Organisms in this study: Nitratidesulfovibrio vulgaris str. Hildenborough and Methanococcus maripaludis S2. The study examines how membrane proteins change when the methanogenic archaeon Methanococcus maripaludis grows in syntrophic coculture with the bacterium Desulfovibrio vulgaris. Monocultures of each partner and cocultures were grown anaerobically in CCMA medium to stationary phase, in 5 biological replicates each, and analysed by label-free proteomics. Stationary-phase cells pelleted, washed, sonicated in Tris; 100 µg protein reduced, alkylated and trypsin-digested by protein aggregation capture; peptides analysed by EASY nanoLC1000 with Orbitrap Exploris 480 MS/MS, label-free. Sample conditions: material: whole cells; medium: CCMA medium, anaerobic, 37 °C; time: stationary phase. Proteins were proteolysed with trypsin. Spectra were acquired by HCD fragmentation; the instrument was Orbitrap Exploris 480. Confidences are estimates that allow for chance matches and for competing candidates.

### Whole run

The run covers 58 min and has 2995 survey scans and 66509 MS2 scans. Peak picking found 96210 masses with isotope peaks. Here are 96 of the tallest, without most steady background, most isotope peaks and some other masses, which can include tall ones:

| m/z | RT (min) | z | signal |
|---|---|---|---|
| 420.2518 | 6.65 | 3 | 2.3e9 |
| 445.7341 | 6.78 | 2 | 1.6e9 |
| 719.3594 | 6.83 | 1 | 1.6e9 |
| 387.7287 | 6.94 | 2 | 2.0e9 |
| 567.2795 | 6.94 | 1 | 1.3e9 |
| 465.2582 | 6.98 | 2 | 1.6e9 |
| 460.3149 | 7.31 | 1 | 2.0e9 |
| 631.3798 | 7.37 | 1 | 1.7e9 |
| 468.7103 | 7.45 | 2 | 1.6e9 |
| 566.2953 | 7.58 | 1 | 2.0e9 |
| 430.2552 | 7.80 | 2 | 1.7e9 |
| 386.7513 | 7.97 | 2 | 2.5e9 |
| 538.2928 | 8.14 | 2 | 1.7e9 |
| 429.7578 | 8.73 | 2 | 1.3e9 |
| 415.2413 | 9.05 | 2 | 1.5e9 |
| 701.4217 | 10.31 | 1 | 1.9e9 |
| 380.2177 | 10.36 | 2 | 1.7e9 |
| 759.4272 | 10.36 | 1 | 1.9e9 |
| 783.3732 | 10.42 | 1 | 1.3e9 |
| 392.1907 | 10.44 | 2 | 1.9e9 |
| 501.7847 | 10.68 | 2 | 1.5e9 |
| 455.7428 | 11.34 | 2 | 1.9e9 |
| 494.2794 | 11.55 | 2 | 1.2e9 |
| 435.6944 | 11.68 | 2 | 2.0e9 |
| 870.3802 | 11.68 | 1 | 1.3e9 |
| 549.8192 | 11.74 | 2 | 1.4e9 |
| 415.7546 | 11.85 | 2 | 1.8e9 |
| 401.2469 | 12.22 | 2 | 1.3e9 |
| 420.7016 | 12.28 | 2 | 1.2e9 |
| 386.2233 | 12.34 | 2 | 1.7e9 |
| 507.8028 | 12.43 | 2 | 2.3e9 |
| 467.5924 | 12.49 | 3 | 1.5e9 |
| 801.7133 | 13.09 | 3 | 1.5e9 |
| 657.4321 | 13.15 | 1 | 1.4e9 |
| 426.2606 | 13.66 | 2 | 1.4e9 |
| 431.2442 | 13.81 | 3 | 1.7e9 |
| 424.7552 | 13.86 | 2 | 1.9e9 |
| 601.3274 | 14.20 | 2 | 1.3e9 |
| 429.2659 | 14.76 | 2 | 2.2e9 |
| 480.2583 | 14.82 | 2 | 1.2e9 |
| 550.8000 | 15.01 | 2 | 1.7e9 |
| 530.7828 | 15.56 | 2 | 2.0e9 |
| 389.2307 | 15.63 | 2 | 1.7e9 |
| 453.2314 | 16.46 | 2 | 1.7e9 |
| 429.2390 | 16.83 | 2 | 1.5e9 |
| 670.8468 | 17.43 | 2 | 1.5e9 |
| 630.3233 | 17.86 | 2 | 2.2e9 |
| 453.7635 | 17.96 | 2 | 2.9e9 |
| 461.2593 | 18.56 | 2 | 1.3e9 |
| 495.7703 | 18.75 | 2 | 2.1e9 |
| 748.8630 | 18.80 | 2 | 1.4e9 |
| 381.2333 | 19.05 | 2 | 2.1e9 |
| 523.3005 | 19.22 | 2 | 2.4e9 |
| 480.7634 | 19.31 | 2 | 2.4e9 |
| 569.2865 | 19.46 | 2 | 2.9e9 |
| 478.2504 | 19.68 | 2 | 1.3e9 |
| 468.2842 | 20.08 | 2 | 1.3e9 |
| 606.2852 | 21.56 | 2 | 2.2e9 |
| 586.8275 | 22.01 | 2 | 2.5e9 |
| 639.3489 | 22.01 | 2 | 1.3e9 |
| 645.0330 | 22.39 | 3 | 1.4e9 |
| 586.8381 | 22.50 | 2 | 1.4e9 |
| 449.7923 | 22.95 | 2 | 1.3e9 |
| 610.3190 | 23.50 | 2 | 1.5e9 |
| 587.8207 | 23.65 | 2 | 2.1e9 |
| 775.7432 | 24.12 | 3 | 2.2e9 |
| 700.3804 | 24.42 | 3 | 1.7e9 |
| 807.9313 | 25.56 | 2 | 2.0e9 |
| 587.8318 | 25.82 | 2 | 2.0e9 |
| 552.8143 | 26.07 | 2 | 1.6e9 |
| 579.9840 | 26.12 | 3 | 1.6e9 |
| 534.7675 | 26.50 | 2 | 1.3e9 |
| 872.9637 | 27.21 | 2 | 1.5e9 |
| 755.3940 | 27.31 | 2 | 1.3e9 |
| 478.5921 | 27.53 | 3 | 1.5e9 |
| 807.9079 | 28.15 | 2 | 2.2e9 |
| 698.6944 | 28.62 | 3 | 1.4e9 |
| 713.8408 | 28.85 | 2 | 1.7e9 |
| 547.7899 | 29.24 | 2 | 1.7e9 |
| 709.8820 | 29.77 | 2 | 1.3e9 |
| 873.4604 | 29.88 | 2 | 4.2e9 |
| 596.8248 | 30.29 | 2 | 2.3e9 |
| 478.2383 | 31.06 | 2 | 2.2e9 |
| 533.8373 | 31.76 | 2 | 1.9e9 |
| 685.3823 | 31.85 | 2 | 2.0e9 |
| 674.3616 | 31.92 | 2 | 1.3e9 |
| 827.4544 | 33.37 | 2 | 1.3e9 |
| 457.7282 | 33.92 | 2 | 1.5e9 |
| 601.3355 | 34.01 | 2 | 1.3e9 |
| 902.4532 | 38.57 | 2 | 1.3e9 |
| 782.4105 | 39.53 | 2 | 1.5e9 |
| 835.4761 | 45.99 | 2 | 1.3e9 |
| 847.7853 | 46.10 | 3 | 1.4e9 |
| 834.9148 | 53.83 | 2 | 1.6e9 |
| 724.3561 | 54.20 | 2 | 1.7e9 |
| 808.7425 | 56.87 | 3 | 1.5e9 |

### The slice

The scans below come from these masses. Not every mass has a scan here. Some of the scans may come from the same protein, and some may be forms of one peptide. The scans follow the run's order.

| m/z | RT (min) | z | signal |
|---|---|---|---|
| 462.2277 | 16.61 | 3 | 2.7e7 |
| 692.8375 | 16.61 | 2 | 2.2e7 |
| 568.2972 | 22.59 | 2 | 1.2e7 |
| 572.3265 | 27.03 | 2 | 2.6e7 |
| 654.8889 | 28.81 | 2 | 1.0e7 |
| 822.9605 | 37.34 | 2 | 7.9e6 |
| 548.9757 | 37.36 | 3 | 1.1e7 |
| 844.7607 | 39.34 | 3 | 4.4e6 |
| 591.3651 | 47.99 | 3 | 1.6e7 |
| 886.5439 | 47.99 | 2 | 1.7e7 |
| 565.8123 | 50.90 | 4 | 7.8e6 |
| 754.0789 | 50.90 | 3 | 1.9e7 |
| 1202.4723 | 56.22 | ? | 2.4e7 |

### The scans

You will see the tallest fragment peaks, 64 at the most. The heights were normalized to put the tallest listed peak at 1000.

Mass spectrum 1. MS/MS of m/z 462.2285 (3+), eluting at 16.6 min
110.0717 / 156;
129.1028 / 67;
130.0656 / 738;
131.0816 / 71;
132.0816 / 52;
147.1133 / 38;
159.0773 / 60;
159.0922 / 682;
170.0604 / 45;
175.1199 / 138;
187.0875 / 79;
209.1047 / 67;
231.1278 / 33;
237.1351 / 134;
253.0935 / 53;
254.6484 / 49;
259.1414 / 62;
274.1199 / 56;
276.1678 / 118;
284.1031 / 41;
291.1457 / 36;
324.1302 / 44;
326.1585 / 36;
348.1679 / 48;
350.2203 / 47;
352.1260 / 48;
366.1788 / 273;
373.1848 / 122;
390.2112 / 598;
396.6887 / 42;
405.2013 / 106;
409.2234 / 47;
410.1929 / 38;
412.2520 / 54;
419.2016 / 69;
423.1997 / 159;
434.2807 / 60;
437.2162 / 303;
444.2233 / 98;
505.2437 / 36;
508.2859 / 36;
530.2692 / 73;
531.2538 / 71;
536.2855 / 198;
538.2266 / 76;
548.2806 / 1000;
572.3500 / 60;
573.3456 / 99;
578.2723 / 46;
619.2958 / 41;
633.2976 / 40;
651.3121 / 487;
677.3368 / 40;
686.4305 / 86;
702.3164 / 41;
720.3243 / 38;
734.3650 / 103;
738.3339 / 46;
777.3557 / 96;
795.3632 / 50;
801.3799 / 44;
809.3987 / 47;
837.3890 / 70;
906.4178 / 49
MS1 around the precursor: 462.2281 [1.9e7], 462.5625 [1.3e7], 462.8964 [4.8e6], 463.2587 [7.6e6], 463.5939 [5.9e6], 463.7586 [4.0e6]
Annotation: 110.0717 (immonium H), 131.0816 (internal-SA-CO), 159.0773 (internal-SA), 159.0922 (immonium W), 175.1199 (y1), 209.1047 (internal-HA), 231.1278 (y4²⁺), 253.0935 (internal-DH), 259.1414 (y2-NH3), 274.1199 (internal-WS), 276.1678 (y2), 324.1302 (internal-DHA), 326.1585 (b6²⁺), 348.1679 (b3-H2O), 366.1788 (b3), 373.1848 (y3-NH3), 390.2112 (y3), 409.2234 (a4), 410.1929 (b7-H2O²⁺), 419.2016 (b7²⁺), 423.1997 (internal-DHAV), 437.2162 (b4), 444.2233 (y4-NH3), 530.2692 (y5-H2O), 531.2538 (y5-NH3), 536.2855 (b5), 548.2806 (y5), 633.2976 (b6-H2O), 651.3121 (b6), 734.3650 (y6), 809.3987 (a7), 837.3890 (b7), 906.4178 (b8-H2O)
Top candidate: LDHAVDWSANTR 0.99

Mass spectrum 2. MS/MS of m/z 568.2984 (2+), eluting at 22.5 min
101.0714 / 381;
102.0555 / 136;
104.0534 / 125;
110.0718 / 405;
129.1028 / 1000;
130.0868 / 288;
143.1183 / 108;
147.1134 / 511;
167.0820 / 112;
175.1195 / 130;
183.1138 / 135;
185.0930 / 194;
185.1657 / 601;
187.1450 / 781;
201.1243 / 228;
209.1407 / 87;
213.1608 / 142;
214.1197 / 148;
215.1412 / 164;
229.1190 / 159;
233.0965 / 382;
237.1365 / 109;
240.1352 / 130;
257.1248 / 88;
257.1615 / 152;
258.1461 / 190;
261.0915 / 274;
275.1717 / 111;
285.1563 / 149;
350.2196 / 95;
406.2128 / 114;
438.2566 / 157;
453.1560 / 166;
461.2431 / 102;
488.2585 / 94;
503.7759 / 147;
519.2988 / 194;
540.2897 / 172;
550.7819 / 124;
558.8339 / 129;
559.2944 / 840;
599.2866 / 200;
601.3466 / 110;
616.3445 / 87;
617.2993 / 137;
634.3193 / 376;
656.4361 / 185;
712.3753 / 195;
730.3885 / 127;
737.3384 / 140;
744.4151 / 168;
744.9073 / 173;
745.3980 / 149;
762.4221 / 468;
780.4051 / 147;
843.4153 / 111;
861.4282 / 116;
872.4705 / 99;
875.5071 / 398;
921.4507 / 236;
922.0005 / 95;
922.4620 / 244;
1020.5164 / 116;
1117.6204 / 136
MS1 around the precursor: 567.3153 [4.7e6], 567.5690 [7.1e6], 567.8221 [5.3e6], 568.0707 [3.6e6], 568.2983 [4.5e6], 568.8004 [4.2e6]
Annotation: 101.0714 (immonium Q), 102.0555 (a1), 104.0534 (immonium M), 129.1028 (y1-H2O), 130.0868 (y1-NH3), 147.1134 (y1), 201.1243 (internal-DL-CO), 229.1190 (internal-DL), 233.0965 (a2), 257.1615 (y2-H2O), 258.1461 (y2-NH3), 261.0915 (b2), 275.1717 (y2), 406.2128 (y3), 438.2566 (y7²⁺), 488.2585 (internal-MLKD), 503.7759 (y8²⁺), 519.2988 (y4), 559.2944 (precursor-H2O²⁺), 599.2866 (b5-H2O), 617.2993 (b5), 634.3193 (y5), 712.3753 (b6-H2O), 730.3885 (b6), 744.4151 (y6-H2O), 745.3980 (y6-NH3), 762.4221 (y6), 843.4153 (b7-H2O), 861.4282 (b7), 875.5071 (y7)
Top candidate: EMLKDLMQK 0.99

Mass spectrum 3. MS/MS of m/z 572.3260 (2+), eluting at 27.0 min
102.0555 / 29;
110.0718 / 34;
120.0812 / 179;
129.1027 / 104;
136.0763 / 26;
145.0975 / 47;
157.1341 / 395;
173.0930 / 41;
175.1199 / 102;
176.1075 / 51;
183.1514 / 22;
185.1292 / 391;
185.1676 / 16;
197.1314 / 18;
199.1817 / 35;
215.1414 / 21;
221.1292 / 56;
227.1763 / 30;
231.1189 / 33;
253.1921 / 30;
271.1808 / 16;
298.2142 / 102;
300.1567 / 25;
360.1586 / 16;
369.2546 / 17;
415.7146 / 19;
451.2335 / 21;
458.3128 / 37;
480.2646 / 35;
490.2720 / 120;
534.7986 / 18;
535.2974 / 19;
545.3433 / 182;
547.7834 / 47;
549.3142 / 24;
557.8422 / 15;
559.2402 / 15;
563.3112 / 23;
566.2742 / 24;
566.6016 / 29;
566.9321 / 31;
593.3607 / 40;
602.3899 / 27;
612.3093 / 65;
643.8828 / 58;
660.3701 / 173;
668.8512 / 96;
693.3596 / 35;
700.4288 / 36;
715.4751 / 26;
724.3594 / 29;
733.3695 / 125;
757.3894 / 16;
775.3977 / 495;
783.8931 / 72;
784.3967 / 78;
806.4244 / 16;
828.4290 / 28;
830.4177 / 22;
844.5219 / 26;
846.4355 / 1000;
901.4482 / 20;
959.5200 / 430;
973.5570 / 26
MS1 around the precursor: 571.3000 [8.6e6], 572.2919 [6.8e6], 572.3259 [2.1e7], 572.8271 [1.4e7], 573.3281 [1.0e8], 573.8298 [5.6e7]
Annotation: 157.1341 (a2), 175.1199 (y1), 185.1292 (b2), 199.1817 (internal-LI-CO), 227.1763 (internal-LI), 271.1808 (y2-NH3), 298.2142 (b3), 300.1567 (internal-IAD), 369.2546 (b4), 458.3128 (y4), 480.2646 (y9²⁺), 545.3433 (y5), 660.3701 (y6), 757.3894 (y7-H2O), 775.3977 (y7), 828.4290 (y8-H2O), 846.4355 (y8), 959.5200 (y9)
Top candidate: ALIADDSGLIR 0.99

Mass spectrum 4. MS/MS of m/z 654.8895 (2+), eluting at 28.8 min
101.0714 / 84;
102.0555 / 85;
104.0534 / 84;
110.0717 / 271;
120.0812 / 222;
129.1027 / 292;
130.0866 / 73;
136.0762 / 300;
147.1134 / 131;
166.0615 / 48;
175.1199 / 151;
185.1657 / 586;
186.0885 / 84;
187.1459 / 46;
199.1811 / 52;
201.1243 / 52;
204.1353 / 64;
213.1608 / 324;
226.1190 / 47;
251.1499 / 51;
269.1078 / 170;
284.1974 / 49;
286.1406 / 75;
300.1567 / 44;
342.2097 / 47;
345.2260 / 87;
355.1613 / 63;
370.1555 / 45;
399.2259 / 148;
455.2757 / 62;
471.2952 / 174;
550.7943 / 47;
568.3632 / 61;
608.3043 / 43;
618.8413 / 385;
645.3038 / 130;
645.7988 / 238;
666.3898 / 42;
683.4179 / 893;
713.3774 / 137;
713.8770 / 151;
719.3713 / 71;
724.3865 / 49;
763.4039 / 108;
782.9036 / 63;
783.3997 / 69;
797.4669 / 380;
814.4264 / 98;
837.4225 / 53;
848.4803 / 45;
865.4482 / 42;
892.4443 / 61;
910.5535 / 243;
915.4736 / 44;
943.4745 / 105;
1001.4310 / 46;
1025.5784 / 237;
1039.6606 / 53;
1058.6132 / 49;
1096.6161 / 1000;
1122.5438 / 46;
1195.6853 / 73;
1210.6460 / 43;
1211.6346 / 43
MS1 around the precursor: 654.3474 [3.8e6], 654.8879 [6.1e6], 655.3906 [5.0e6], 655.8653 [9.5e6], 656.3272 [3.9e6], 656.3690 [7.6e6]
Annotation: 101.0714 (immonium Q), 175.1199 (y1), 185.1657 (a2), 213.1608 (b2), 226.1190 (internal-PQ), 284.1974 (b3), 286.1406 (internal-VAD), 300.1567 (internal-ADL), 345.2260 (y3), 399.2259 (b4), 666.3898 (y6-NH3), 683.4179 (y6), 797.4669 (y7), 910.5535 (y8), 1025.5784 (y9), 1096.6161 (y10), 1195.6853 (y11)
Top candidate: IVADLNPQLGLR 0.99
Probably co-isolated: MHTLQLLPGIGK (2+), giving 147.1134 (y1), 204.1353 (y2), 269.1078 (b2), 370.1555 (b3), 471.2952 (y5), 724.3865 (b6), 1039.6606 (y10)

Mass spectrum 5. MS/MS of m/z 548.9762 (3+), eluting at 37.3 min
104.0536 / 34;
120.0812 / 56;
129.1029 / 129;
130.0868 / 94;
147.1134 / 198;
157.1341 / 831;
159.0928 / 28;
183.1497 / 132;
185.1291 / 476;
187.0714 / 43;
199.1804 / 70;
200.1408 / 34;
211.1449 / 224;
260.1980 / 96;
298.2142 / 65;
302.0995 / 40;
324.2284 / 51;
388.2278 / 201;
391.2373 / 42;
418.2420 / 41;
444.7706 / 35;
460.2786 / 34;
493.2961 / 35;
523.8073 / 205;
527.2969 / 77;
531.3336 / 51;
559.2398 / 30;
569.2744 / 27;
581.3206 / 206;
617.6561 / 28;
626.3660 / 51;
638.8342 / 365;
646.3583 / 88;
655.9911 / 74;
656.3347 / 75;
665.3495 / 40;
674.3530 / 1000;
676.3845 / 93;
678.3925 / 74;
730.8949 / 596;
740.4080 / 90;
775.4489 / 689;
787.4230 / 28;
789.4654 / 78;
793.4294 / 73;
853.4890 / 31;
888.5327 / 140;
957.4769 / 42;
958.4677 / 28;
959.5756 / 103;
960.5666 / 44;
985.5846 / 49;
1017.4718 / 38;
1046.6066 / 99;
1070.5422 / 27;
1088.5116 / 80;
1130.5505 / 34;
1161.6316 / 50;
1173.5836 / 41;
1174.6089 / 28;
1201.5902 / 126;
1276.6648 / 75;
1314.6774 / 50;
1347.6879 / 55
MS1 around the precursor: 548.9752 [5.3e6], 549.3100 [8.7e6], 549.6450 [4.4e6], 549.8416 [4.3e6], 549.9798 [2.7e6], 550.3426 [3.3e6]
Against scan 3, the neutral mass is about 501.27 Da heavier. The peaks in common include scan 3's b2 and b3. Shifted by that mass: scan 3's y1 to 676.3845 (y5 here), y4 to 959.5756 (y8 here), y5 to 1046.6066 (y9 here), y6 to 1161.6316 (y10 here), y7 to 1276.6648 (y11 here).
Annotation: 104.0536 (immonium M), 129.1029 (y1-H2O), 130.0868 (y1-NH3), 147.1134 (y1), 157.1341 (a2), 185.1291 (b2), 187.0714 (internal-AD), 260.1980 (y2), 298.2142 (b3), 302.0995 (internal-ADD), 391.2373 (y3), 523.8073 (y9²⁺), 581.3206 (y10²⁺), 638.8342 (y11²⁺), 665.3495 (y12-H2O²⁺), 674.3530 (y12²⁺), 676.3845 (y5), 730.8949 (y13²⁺), 789.4654 (y6), 959.5756 (y8), 1046.6066 (y9), 1161.6316 (y10), 1276.6648 (y11), 1347.6879 (y12)
Top candidate: ALIADDSGLIREMLK 0.99
Probably co-isolated: LPLPFLATAR (2+), giving 211.1449 (b2), 324.2284 (b3), 418.2420 (y4), 678.3925 (y6), 775.4489 (y7), 888.5327 (y8), 985.5846 (y9)

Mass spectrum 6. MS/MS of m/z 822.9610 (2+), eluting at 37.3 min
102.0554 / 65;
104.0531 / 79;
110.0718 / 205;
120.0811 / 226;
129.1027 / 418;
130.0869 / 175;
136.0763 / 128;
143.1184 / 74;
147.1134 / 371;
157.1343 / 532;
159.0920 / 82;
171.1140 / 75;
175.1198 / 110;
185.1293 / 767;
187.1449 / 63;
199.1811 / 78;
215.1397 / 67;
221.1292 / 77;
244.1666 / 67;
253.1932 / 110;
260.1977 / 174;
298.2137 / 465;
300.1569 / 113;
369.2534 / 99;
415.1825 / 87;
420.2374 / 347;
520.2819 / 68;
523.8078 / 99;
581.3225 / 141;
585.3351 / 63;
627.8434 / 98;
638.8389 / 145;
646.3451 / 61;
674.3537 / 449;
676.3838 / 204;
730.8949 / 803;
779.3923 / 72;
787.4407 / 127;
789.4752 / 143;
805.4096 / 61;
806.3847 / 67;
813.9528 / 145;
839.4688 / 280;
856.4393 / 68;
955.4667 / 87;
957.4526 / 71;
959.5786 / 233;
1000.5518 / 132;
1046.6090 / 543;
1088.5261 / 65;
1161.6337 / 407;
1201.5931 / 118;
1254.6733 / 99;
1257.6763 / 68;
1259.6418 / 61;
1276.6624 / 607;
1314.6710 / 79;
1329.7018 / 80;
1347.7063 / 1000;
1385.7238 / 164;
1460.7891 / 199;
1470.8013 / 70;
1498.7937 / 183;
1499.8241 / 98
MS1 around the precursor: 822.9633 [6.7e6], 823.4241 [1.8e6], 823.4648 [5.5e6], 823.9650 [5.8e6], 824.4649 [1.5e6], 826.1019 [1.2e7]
The same neutral mass as scan 5, in a different charge state and at about the same time. The peaks in common include that scan's y9²⁺, y10, y10²⁺, y11, y11²⁺, y12, y12²⁺ and y13²⁺.
Annotation: 102.0554 (immonium E), 104.0531 (immonium M), 129.1027 (y1-H2O), 130.0869 (y1-NH3), 143.1184 (internal-GL-CO), 147.1134 (y1), 157.1343 (a2), 171.1140 (internal-GL), 185.1293 (b2), 260.1977 (y2), 298.2137 (b3), 300.1569 (internal-IAD), 369.2534 (b4), 415.1825 (internal-IADD), 520.2819 (y4), 523.8078 (y9²⁺), 581.3225 (y10²⁺), 627.8434 (b12²⁺), 638.8389 (y11²⁺), 674.3537 (y12²⁺), 676.3838 (y5), 730.8949 (y13²⁺), 787.4407 (y14²⁺), 789.4752 (y6), 813.9528 (precursor-H2O²⁺), 856.4393 (b9), 959.5786 (y8), 1046.6090 (y9), 1161.6337 (y10), 1254.6733 (b12), 1259.6418 (y11-NH3), 1276.6624 (y11), 1329.7018 (y12-H2O), 1347.7063 (y12), 1385.7238 (b13), 1460.7891 (y13), 1470.8013 (a14), 1498.7937 (b14)
Top candidate: ALIADDSGLIREMLK 0.99

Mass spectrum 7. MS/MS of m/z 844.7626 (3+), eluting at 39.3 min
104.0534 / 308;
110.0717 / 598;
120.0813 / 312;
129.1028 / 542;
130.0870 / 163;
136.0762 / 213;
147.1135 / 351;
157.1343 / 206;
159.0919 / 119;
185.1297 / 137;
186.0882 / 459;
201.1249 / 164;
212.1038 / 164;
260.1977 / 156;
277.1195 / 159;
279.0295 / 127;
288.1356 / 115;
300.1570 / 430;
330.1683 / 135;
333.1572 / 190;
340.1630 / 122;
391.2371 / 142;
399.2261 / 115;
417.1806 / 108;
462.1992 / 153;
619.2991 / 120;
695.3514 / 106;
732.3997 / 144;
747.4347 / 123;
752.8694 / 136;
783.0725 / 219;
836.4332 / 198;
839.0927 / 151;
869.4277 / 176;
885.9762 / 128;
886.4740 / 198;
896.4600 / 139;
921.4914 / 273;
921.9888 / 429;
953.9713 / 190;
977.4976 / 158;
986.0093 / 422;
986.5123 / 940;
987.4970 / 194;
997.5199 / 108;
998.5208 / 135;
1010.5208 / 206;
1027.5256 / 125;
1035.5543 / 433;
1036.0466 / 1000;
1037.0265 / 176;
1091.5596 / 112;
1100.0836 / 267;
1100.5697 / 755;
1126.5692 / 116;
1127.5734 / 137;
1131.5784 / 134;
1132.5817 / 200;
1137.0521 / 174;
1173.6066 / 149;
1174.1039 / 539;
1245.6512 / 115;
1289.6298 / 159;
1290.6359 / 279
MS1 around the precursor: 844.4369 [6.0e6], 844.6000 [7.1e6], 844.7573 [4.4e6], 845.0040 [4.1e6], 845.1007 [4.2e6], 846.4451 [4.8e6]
Annotation: 120.0813 (immonium F), 129.1028 (y1-H2O), 130.0870 (y1-NH3), 147.1135 (y1), 157.1343 (internal-LA-CO), 159.0919 (immonium W), 185.1297 (internal-LA), 186.0882 (b2), 260.1977 (y2), 277.1195 (internal-FE), 300.1570 (internal-VEA), 333.1572 (b3), 399.2261 (internal-VEAV), 462.1992 (b4), 783.0725 (y20³⁺), 839.0927 (precursor-NH3³⁺), 886.4740 (y15²⁺), 921.9888 (y16²⁺), 977.4976 (y17-H2O²⁺), 986.5123 (y17²⁺), 1027.5256 (y18-NH3²⁺), 1036.0466 (y18²⁺), 1037.0265 (b18²⁺), 1091.5596 (y19-H2O²⁺), 1100.5697 (y19²⁺), 1137.0521 (b20²⁺), 1174.1039 (y20²⁺)
Top candidate: ANFEVEAVNN[+0.9840]GREAWDRLAELK 0.30 / ANFEVEAVN[+0.9840]NGREAWDRLAELK 0.10 / another sequence or form 0.60

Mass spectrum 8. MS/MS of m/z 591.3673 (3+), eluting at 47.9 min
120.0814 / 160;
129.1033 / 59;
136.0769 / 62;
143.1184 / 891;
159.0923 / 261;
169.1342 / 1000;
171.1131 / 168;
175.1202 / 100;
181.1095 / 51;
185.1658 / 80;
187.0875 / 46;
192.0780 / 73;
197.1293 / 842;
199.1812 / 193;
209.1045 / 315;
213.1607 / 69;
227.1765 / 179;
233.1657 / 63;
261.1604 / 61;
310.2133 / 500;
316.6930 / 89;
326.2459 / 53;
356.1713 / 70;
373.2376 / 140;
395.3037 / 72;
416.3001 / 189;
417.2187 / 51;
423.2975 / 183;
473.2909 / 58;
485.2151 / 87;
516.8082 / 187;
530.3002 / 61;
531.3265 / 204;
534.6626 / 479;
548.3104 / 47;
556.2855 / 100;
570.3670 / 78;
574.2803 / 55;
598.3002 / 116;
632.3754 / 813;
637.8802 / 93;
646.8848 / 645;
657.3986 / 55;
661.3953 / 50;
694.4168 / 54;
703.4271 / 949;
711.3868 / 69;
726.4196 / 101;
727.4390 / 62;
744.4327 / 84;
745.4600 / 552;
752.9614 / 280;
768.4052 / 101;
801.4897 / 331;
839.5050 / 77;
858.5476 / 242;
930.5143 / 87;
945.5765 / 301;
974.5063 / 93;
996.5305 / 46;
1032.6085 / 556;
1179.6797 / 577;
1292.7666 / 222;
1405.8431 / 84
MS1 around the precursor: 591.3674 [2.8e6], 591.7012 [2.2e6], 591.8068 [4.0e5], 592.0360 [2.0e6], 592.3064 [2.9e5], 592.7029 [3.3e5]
Annotation: 120.0814 (immonium F), 143.1184 (a2), 169.1342 (internal-PV-CO), 171.1131 (b2), 175.1202 (y1), 185.1658 (internal-VI-CO), 197.1293 (internal-PV), 199.1812 (internal-IL-CO), 213.1607 (internal-VI), 227.1765 (internal-IL), 233.1657 (internal-LF-CO), 261.1604 (internal-LF), 310.2133 (internal-IPV), 316.6930 (y5²⁺), 326.2459 (internal-VIL), 373.2376 (y6²⁺), 416.3001 (y3), 423.2975 (internal-IPVI), 473.2909 (y8²⁺), 516.8082 (y9²⁺), 531.3265 (y4), 534.6626 (y14³⁺), 570.3670 (internal-PVILF), 632.3754 (y5), 637.8802 (y11-H2O²⁺), 646.8848 (y11²⁺), 657.3986 (internal-PVILFS), 694.4168 (y12-H2O²⁺), 703.4271 (y12²⁺), 745.4600 (y6), 752.9614 (y13²⁺), 801.4897 (y14²⁺), 858.5476 (y7), 945.5765 (y8), 1032.6085 (y9), 1179.6797 (y10), 1292.7666 (y11), 1405.8431 (y12)
Top candidate: GIPVILFSSLITDKLR 0.99

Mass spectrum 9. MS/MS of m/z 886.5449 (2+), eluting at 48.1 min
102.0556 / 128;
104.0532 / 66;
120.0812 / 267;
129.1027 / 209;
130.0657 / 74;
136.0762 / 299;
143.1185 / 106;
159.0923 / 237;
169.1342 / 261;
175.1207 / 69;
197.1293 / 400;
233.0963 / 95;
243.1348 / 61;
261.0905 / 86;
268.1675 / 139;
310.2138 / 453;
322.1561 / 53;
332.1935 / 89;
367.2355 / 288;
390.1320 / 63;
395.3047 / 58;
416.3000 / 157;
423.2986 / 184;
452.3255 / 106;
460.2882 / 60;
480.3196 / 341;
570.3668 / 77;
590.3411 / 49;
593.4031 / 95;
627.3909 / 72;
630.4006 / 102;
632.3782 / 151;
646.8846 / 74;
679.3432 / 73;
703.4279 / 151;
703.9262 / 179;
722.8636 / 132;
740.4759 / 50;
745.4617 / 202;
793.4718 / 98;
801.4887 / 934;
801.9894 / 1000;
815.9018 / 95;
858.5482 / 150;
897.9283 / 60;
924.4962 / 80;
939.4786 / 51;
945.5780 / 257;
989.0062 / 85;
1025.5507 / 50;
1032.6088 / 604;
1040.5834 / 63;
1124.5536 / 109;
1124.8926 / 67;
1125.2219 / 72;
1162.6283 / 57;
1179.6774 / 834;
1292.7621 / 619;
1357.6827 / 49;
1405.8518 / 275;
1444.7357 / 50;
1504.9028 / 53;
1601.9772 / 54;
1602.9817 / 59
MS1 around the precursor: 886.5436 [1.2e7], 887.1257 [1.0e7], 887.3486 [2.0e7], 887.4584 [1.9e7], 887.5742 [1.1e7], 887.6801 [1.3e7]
The same neutral mass as scan 8, in a different charge state and at about the same time. Shared peaks include that scan's y8, y9, y10, y11, y11²⁺, y12, y12²⁺ and y14²⁺.
Annotation: 120.0812 (immonium F), 143.1185 (a2), 169.1342 (internal-PV-CO), 175.1207 (y1), 197.1293 (internal-PV), 268.1675 (b3), 310.2138 (internal-IPV), 367.2355 (b4), 416.3000 (y3), 423.2986 (internal-IPVI), 452.3255 (a5), 480.3196 (b5), 570.3668 (internal-PVILF), 590.3411 (y10²⁺), 593.4031 (b6), 632.3782 (y5), 646.8846 (y11²⁺), 703.4279 (y12²⁺), 703.9262 (y12²⁺ isotope), 740.4759 (b7), 745.4617 (y6), 801.4887 (y14²⁺), 801.9894 (y14²⁺ isotope), 858.5482 (y7), 945.5780 (y8), 1032.6088 (y9), 1179.6774 (y10), 1292.7621 (y11), 1405.8518 (y12), 1504.9028 (y13), 1601.9772 (y14), 1602.9817 (y14 isotope)
Top candidate: GIPVILFSSLITDKLR 0.99

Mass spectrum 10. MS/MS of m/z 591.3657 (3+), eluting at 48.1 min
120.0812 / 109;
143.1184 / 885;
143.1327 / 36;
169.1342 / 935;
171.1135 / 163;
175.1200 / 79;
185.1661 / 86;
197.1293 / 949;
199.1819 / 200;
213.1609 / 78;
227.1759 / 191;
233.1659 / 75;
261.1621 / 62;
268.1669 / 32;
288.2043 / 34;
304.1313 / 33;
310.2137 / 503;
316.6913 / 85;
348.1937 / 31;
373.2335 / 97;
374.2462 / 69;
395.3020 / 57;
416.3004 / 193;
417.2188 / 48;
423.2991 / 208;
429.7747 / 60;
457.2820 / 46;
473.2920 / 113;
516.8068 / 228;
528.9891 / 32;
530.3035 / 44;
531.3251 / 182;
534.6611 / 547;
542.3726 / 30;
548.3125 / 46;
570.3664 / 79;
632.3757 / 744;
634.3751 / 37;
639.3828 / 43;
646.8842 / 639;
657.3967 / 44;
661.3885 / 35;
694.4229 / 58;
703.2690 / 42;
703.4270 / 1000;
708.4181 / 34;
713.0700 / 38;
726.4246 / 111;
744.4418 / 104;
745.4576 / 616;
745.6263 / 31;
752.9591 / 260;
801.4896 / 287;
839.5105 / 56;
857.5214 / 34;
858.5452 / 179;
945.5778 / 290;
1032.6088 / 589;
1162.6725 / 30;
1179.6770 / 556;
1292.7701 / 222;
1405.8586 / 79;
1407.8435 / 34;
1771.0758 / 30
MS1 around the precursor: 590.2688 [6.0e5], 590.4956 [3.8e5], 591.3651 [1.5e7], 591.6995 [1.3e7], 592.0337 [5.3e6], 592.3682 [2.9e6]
The same neutral mass as scan 9, at another charge and at about the same time. Shared peaks include scan 9's y8, y9, y10, y11, y11²⁺, y12, y12²⁺ and y14²⁺.
Annotation: 120.0812 (immonium F), 143.1184 (a2), 169.1342 (internal-PV-CO), 171.1135 (b2), 175.1200 (y1), 185.1661 (internal-VI-CO), 197.1293 (internal-PV), 199.1819 (internal-IL-CO), 213.1609 (internal-VI), 227.1759 (internal-IL), 233.1659 (internal-LF-CO), 261.1621 (internal-LF), 268.1669 (b3), 288.2043 (y2), 310.2137 (internal-IPV), 316.6913 (y5²⁺), 348.1937 (internal-LFS), 373.2335 (y6²⁺), 374.2462 (internal-ILF), 416.3004 (y3), 423.2991 (internal-IPVI), 429.7747 (y7²⁺), 473.2920 (y8²⁺), 516.8068 (y9²⁺), 531.3251 (y4), 534.6611 (y14³⁺), 570.3664 (internal-PVILF), 632.3757 (y5), 646.8842 (y11²⁺), 657.3967 (internal-PVILFS), 694.4229 (y12-H2O²⁺), 703.4270 (y12²⁺), 744.4418 (y13-NH3²⁺), 745.4576 (y6), 752.9591 (y13²⁺), 801.4896 (y14²⁺), 858.5452 (y7), 945.5778 (y8), 1032.6088 (y9), 1179.6770 (y10), 1292.7701 (y11), 1405.8586 (y12)
Top candidate: GIPVILFSSLITDKLR 0.99

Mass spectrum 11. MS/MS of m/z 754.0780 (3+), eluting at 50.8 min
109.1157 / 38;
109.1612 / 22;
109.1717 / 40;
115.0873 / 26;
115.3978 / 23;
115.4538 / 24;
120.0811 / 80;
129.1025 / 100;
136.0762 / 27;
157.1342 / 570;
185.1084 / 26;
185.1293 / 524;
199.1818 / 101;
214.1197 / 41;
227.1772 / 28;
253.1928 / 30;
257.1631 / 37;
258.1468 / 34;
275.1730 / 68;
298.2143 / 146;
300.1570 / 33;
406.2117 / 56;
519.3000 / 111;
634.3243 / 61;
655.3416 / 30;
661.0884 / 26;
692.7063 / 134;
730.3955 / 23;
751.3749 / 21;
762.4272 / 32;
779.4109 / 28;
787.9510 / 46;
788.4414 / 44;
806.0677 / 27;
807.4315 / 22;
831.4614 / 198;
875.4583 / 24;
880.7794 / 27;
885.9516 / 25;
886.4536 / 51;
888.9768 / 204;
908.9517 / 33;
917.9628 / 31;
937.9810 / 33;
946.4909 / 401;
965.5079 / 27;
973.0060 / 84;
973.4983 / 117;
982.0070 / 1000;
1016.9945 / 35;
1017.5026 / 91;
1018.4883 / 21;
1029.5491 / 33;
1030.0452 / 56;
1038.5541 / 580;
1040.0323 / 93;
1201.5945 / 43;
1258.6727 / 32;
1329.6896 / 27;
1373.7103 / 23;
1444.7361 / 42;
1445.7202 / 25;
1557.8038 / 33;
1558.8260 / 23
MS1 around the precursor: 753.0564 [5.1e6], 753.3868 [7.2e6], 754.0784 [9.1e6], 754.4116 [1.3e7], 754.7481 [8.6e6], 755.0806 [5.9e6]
Against scan 6, the neutral mass is about 615.30 Da heavier. Shared peaks include that scan's b2 and b3. Shifted by that mass, divided by the ion's charge: scan 6's y1 to 762.4272 (y6 here), y9²⁺ to 831.4614 (y14²⁺ here), y10²⁺ to 888.9768 (y15²⁺ here), y11²⁺ to 946.4909 (y16²⁺ here), y12²⁺ to 982.0070 (y17²⁺ here).
Annotation: 129.1025 (y1-H2O), 157.1342 (a2), 185.1293 (b2), 199.1818 (internal-LI-CO), 227.1772 (internal-LI), 257.1631 (y2-H2O), 258.1468 (y2-NH3), 275.1730 (y2), 298.2143 (b3), 300.1570 (internal-IAD), 406.2117 (y3), 519.3000 (y4), 634.3243 (y5), 692.7063 (y18³⁺), 730.3955 (y19³⁺), 762.4272 (y6), 787.9510 (y13²⁺), 831.4614 (y14²⁺), 888.9768 (y15²⁺), 937.9810 (y16-NH3²⁺), 946.4909 (y16²⁺), 973.0060 (y17-H2O²⁺), 973.4983 (y17-NH3²⁺), 982.0070 (y17²⁺), 1029.5491 (y18-H2O²⁺), 1030.0452 (y18-NH3²⁺), 1038.5541 (y18²⁺)
Top candidate: ALIADDSGLIREMLKDLMQK 0.99

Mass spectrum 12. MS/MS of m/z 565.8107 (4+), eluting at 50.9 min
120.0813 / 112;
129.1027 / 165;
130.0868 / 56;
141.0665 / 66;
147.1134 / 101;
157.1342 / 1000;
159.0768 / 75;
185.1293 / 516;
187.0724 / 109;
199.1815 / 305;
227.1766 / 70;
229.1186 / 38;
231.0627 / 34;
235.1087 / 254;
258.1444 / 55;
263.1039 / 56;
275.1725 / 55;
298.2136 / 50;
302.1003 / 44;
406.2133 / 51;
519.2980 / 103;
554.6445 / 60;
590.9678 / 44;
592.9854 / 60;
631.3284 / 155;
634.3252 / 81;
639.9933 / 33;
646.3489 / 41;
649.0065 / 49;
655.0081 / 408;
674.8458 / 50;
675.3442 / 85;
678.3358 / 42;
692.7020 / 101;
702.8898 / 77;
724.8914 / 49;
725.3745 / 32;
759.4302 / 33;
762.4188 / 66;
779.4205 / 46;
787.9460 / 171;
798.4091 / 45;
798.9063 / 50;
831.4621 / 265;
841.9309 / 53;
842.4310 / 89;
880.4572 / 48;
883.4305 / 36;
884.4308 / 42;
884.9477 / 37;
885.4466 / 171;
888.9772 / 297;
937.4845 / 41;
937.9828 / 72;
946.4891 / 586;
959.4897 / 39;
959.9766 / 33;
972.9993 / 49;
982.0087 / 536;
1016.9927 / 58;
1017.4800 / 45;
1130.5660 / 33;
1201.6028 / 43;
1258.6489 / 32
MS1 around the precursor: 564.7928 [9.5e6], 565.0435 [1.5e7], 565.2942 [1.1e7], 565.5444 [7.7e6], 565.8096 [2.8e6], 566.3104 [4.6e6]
The same neutral mass as scan 11, at another charge and at about the same time. Shared peaks include that scan's y5, y6, y13²⁺, y14²⁺, y15²⁺, y16²⁺, y17²⁺ and y18³⁺.
Annotation: 129.1027 (y1-H2O), 130.0868 (y1-NH3), 147.1134 (y1), 157.1342 (a2), 159.0768 (internal-AD-CO), 185.1293 (b2), 187.0724 (internal-AD), 199.1815 (internal-LI-CO), 227.1766 (internal-LI), 229.1186 (internal-DL), 231.0627 (internal-DD), 258.1444 (y2-NH3), 275.1725 (y2), 298.2136 (b3), 302.1003 (internal-ADD), 406.2133 (y3), 519.2980 (y4), 554.6445 (y14³⁺), 592.9854 (y15³⁺), 631.3284 (y16³⁺), 634.3252 (y5), 646.3489 (y10²⁺), 655.0081 (y17³⁺), 692.7020 (y18³⁺), 702.8898 (y11²⁺), 759.4302 (y12²⁺), 762.4188 (y6), 787.9460 (y13²⁺), 831.4621 (y14²⁺), 880.4572 (y15-NH3²⁺), 888.9772 (y15²⁺), 937.4845 (y16-H2O²⁺), 937.9828 (y16-NH3²⁺), 946.4891 (y16²⁺), 972.9993 (y17-H2O²⁺), 982.0087 (y17²⁺)
Top candidate: ALIADDSGLIREMLKDLMQK 0.99

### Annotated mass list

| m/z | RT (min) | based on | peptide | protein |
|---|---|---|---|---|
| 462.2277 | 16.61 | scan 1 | LDHAVDWSANTR | cheV-1 |
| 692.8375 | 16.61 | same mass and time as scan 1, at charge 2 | LDHAVDWSANTR | cheV-1 |
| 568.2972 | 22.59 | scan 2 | EMLKDLMQK | cheV-1 |
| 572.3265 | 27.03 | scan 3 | ALIADDSGLIR | cheV-1 |
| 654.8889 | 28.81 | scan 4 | IVADLNPQLGLR | cheV-1 |
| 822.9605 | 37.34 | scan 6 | ALIADDSGLIREMLK | cheV-1 |
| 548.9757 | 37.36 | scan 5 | ALIADDSGLIREMLK | cheV-1 |
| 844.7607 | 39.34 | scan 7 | ANFEVEAVNN[+0.9840]GREAWDRLAELK (only a guess) | cheV-1, if the peptide is right |
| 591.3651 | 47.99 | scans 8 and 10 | GIPVILFSSLITDKLR | cheV-1 |
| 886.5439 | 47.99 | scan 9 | GIPVILFSSLITDKLR | cheV-1 |
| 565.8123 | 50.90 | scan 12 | ALIADDSGLIREMLKDLMQK | cheV-1 |
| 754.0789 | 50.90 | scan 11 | ALIADDSGLIREMLKDLMQK | cheV-1 |
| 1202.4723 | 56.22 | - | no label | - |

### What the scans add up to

- Scans 1, 2, 3, 4, 5, 6, 8, 9, 10, 11 and 12: 7 peptides of Chemotaxis protein CheV (cheV-1, Q72G07, Nitratidesulfovibrio vulgaris). These scans cover residues 160-183, 186-205 and 270-285 of its 317 residues. Scan 7 may belong here too.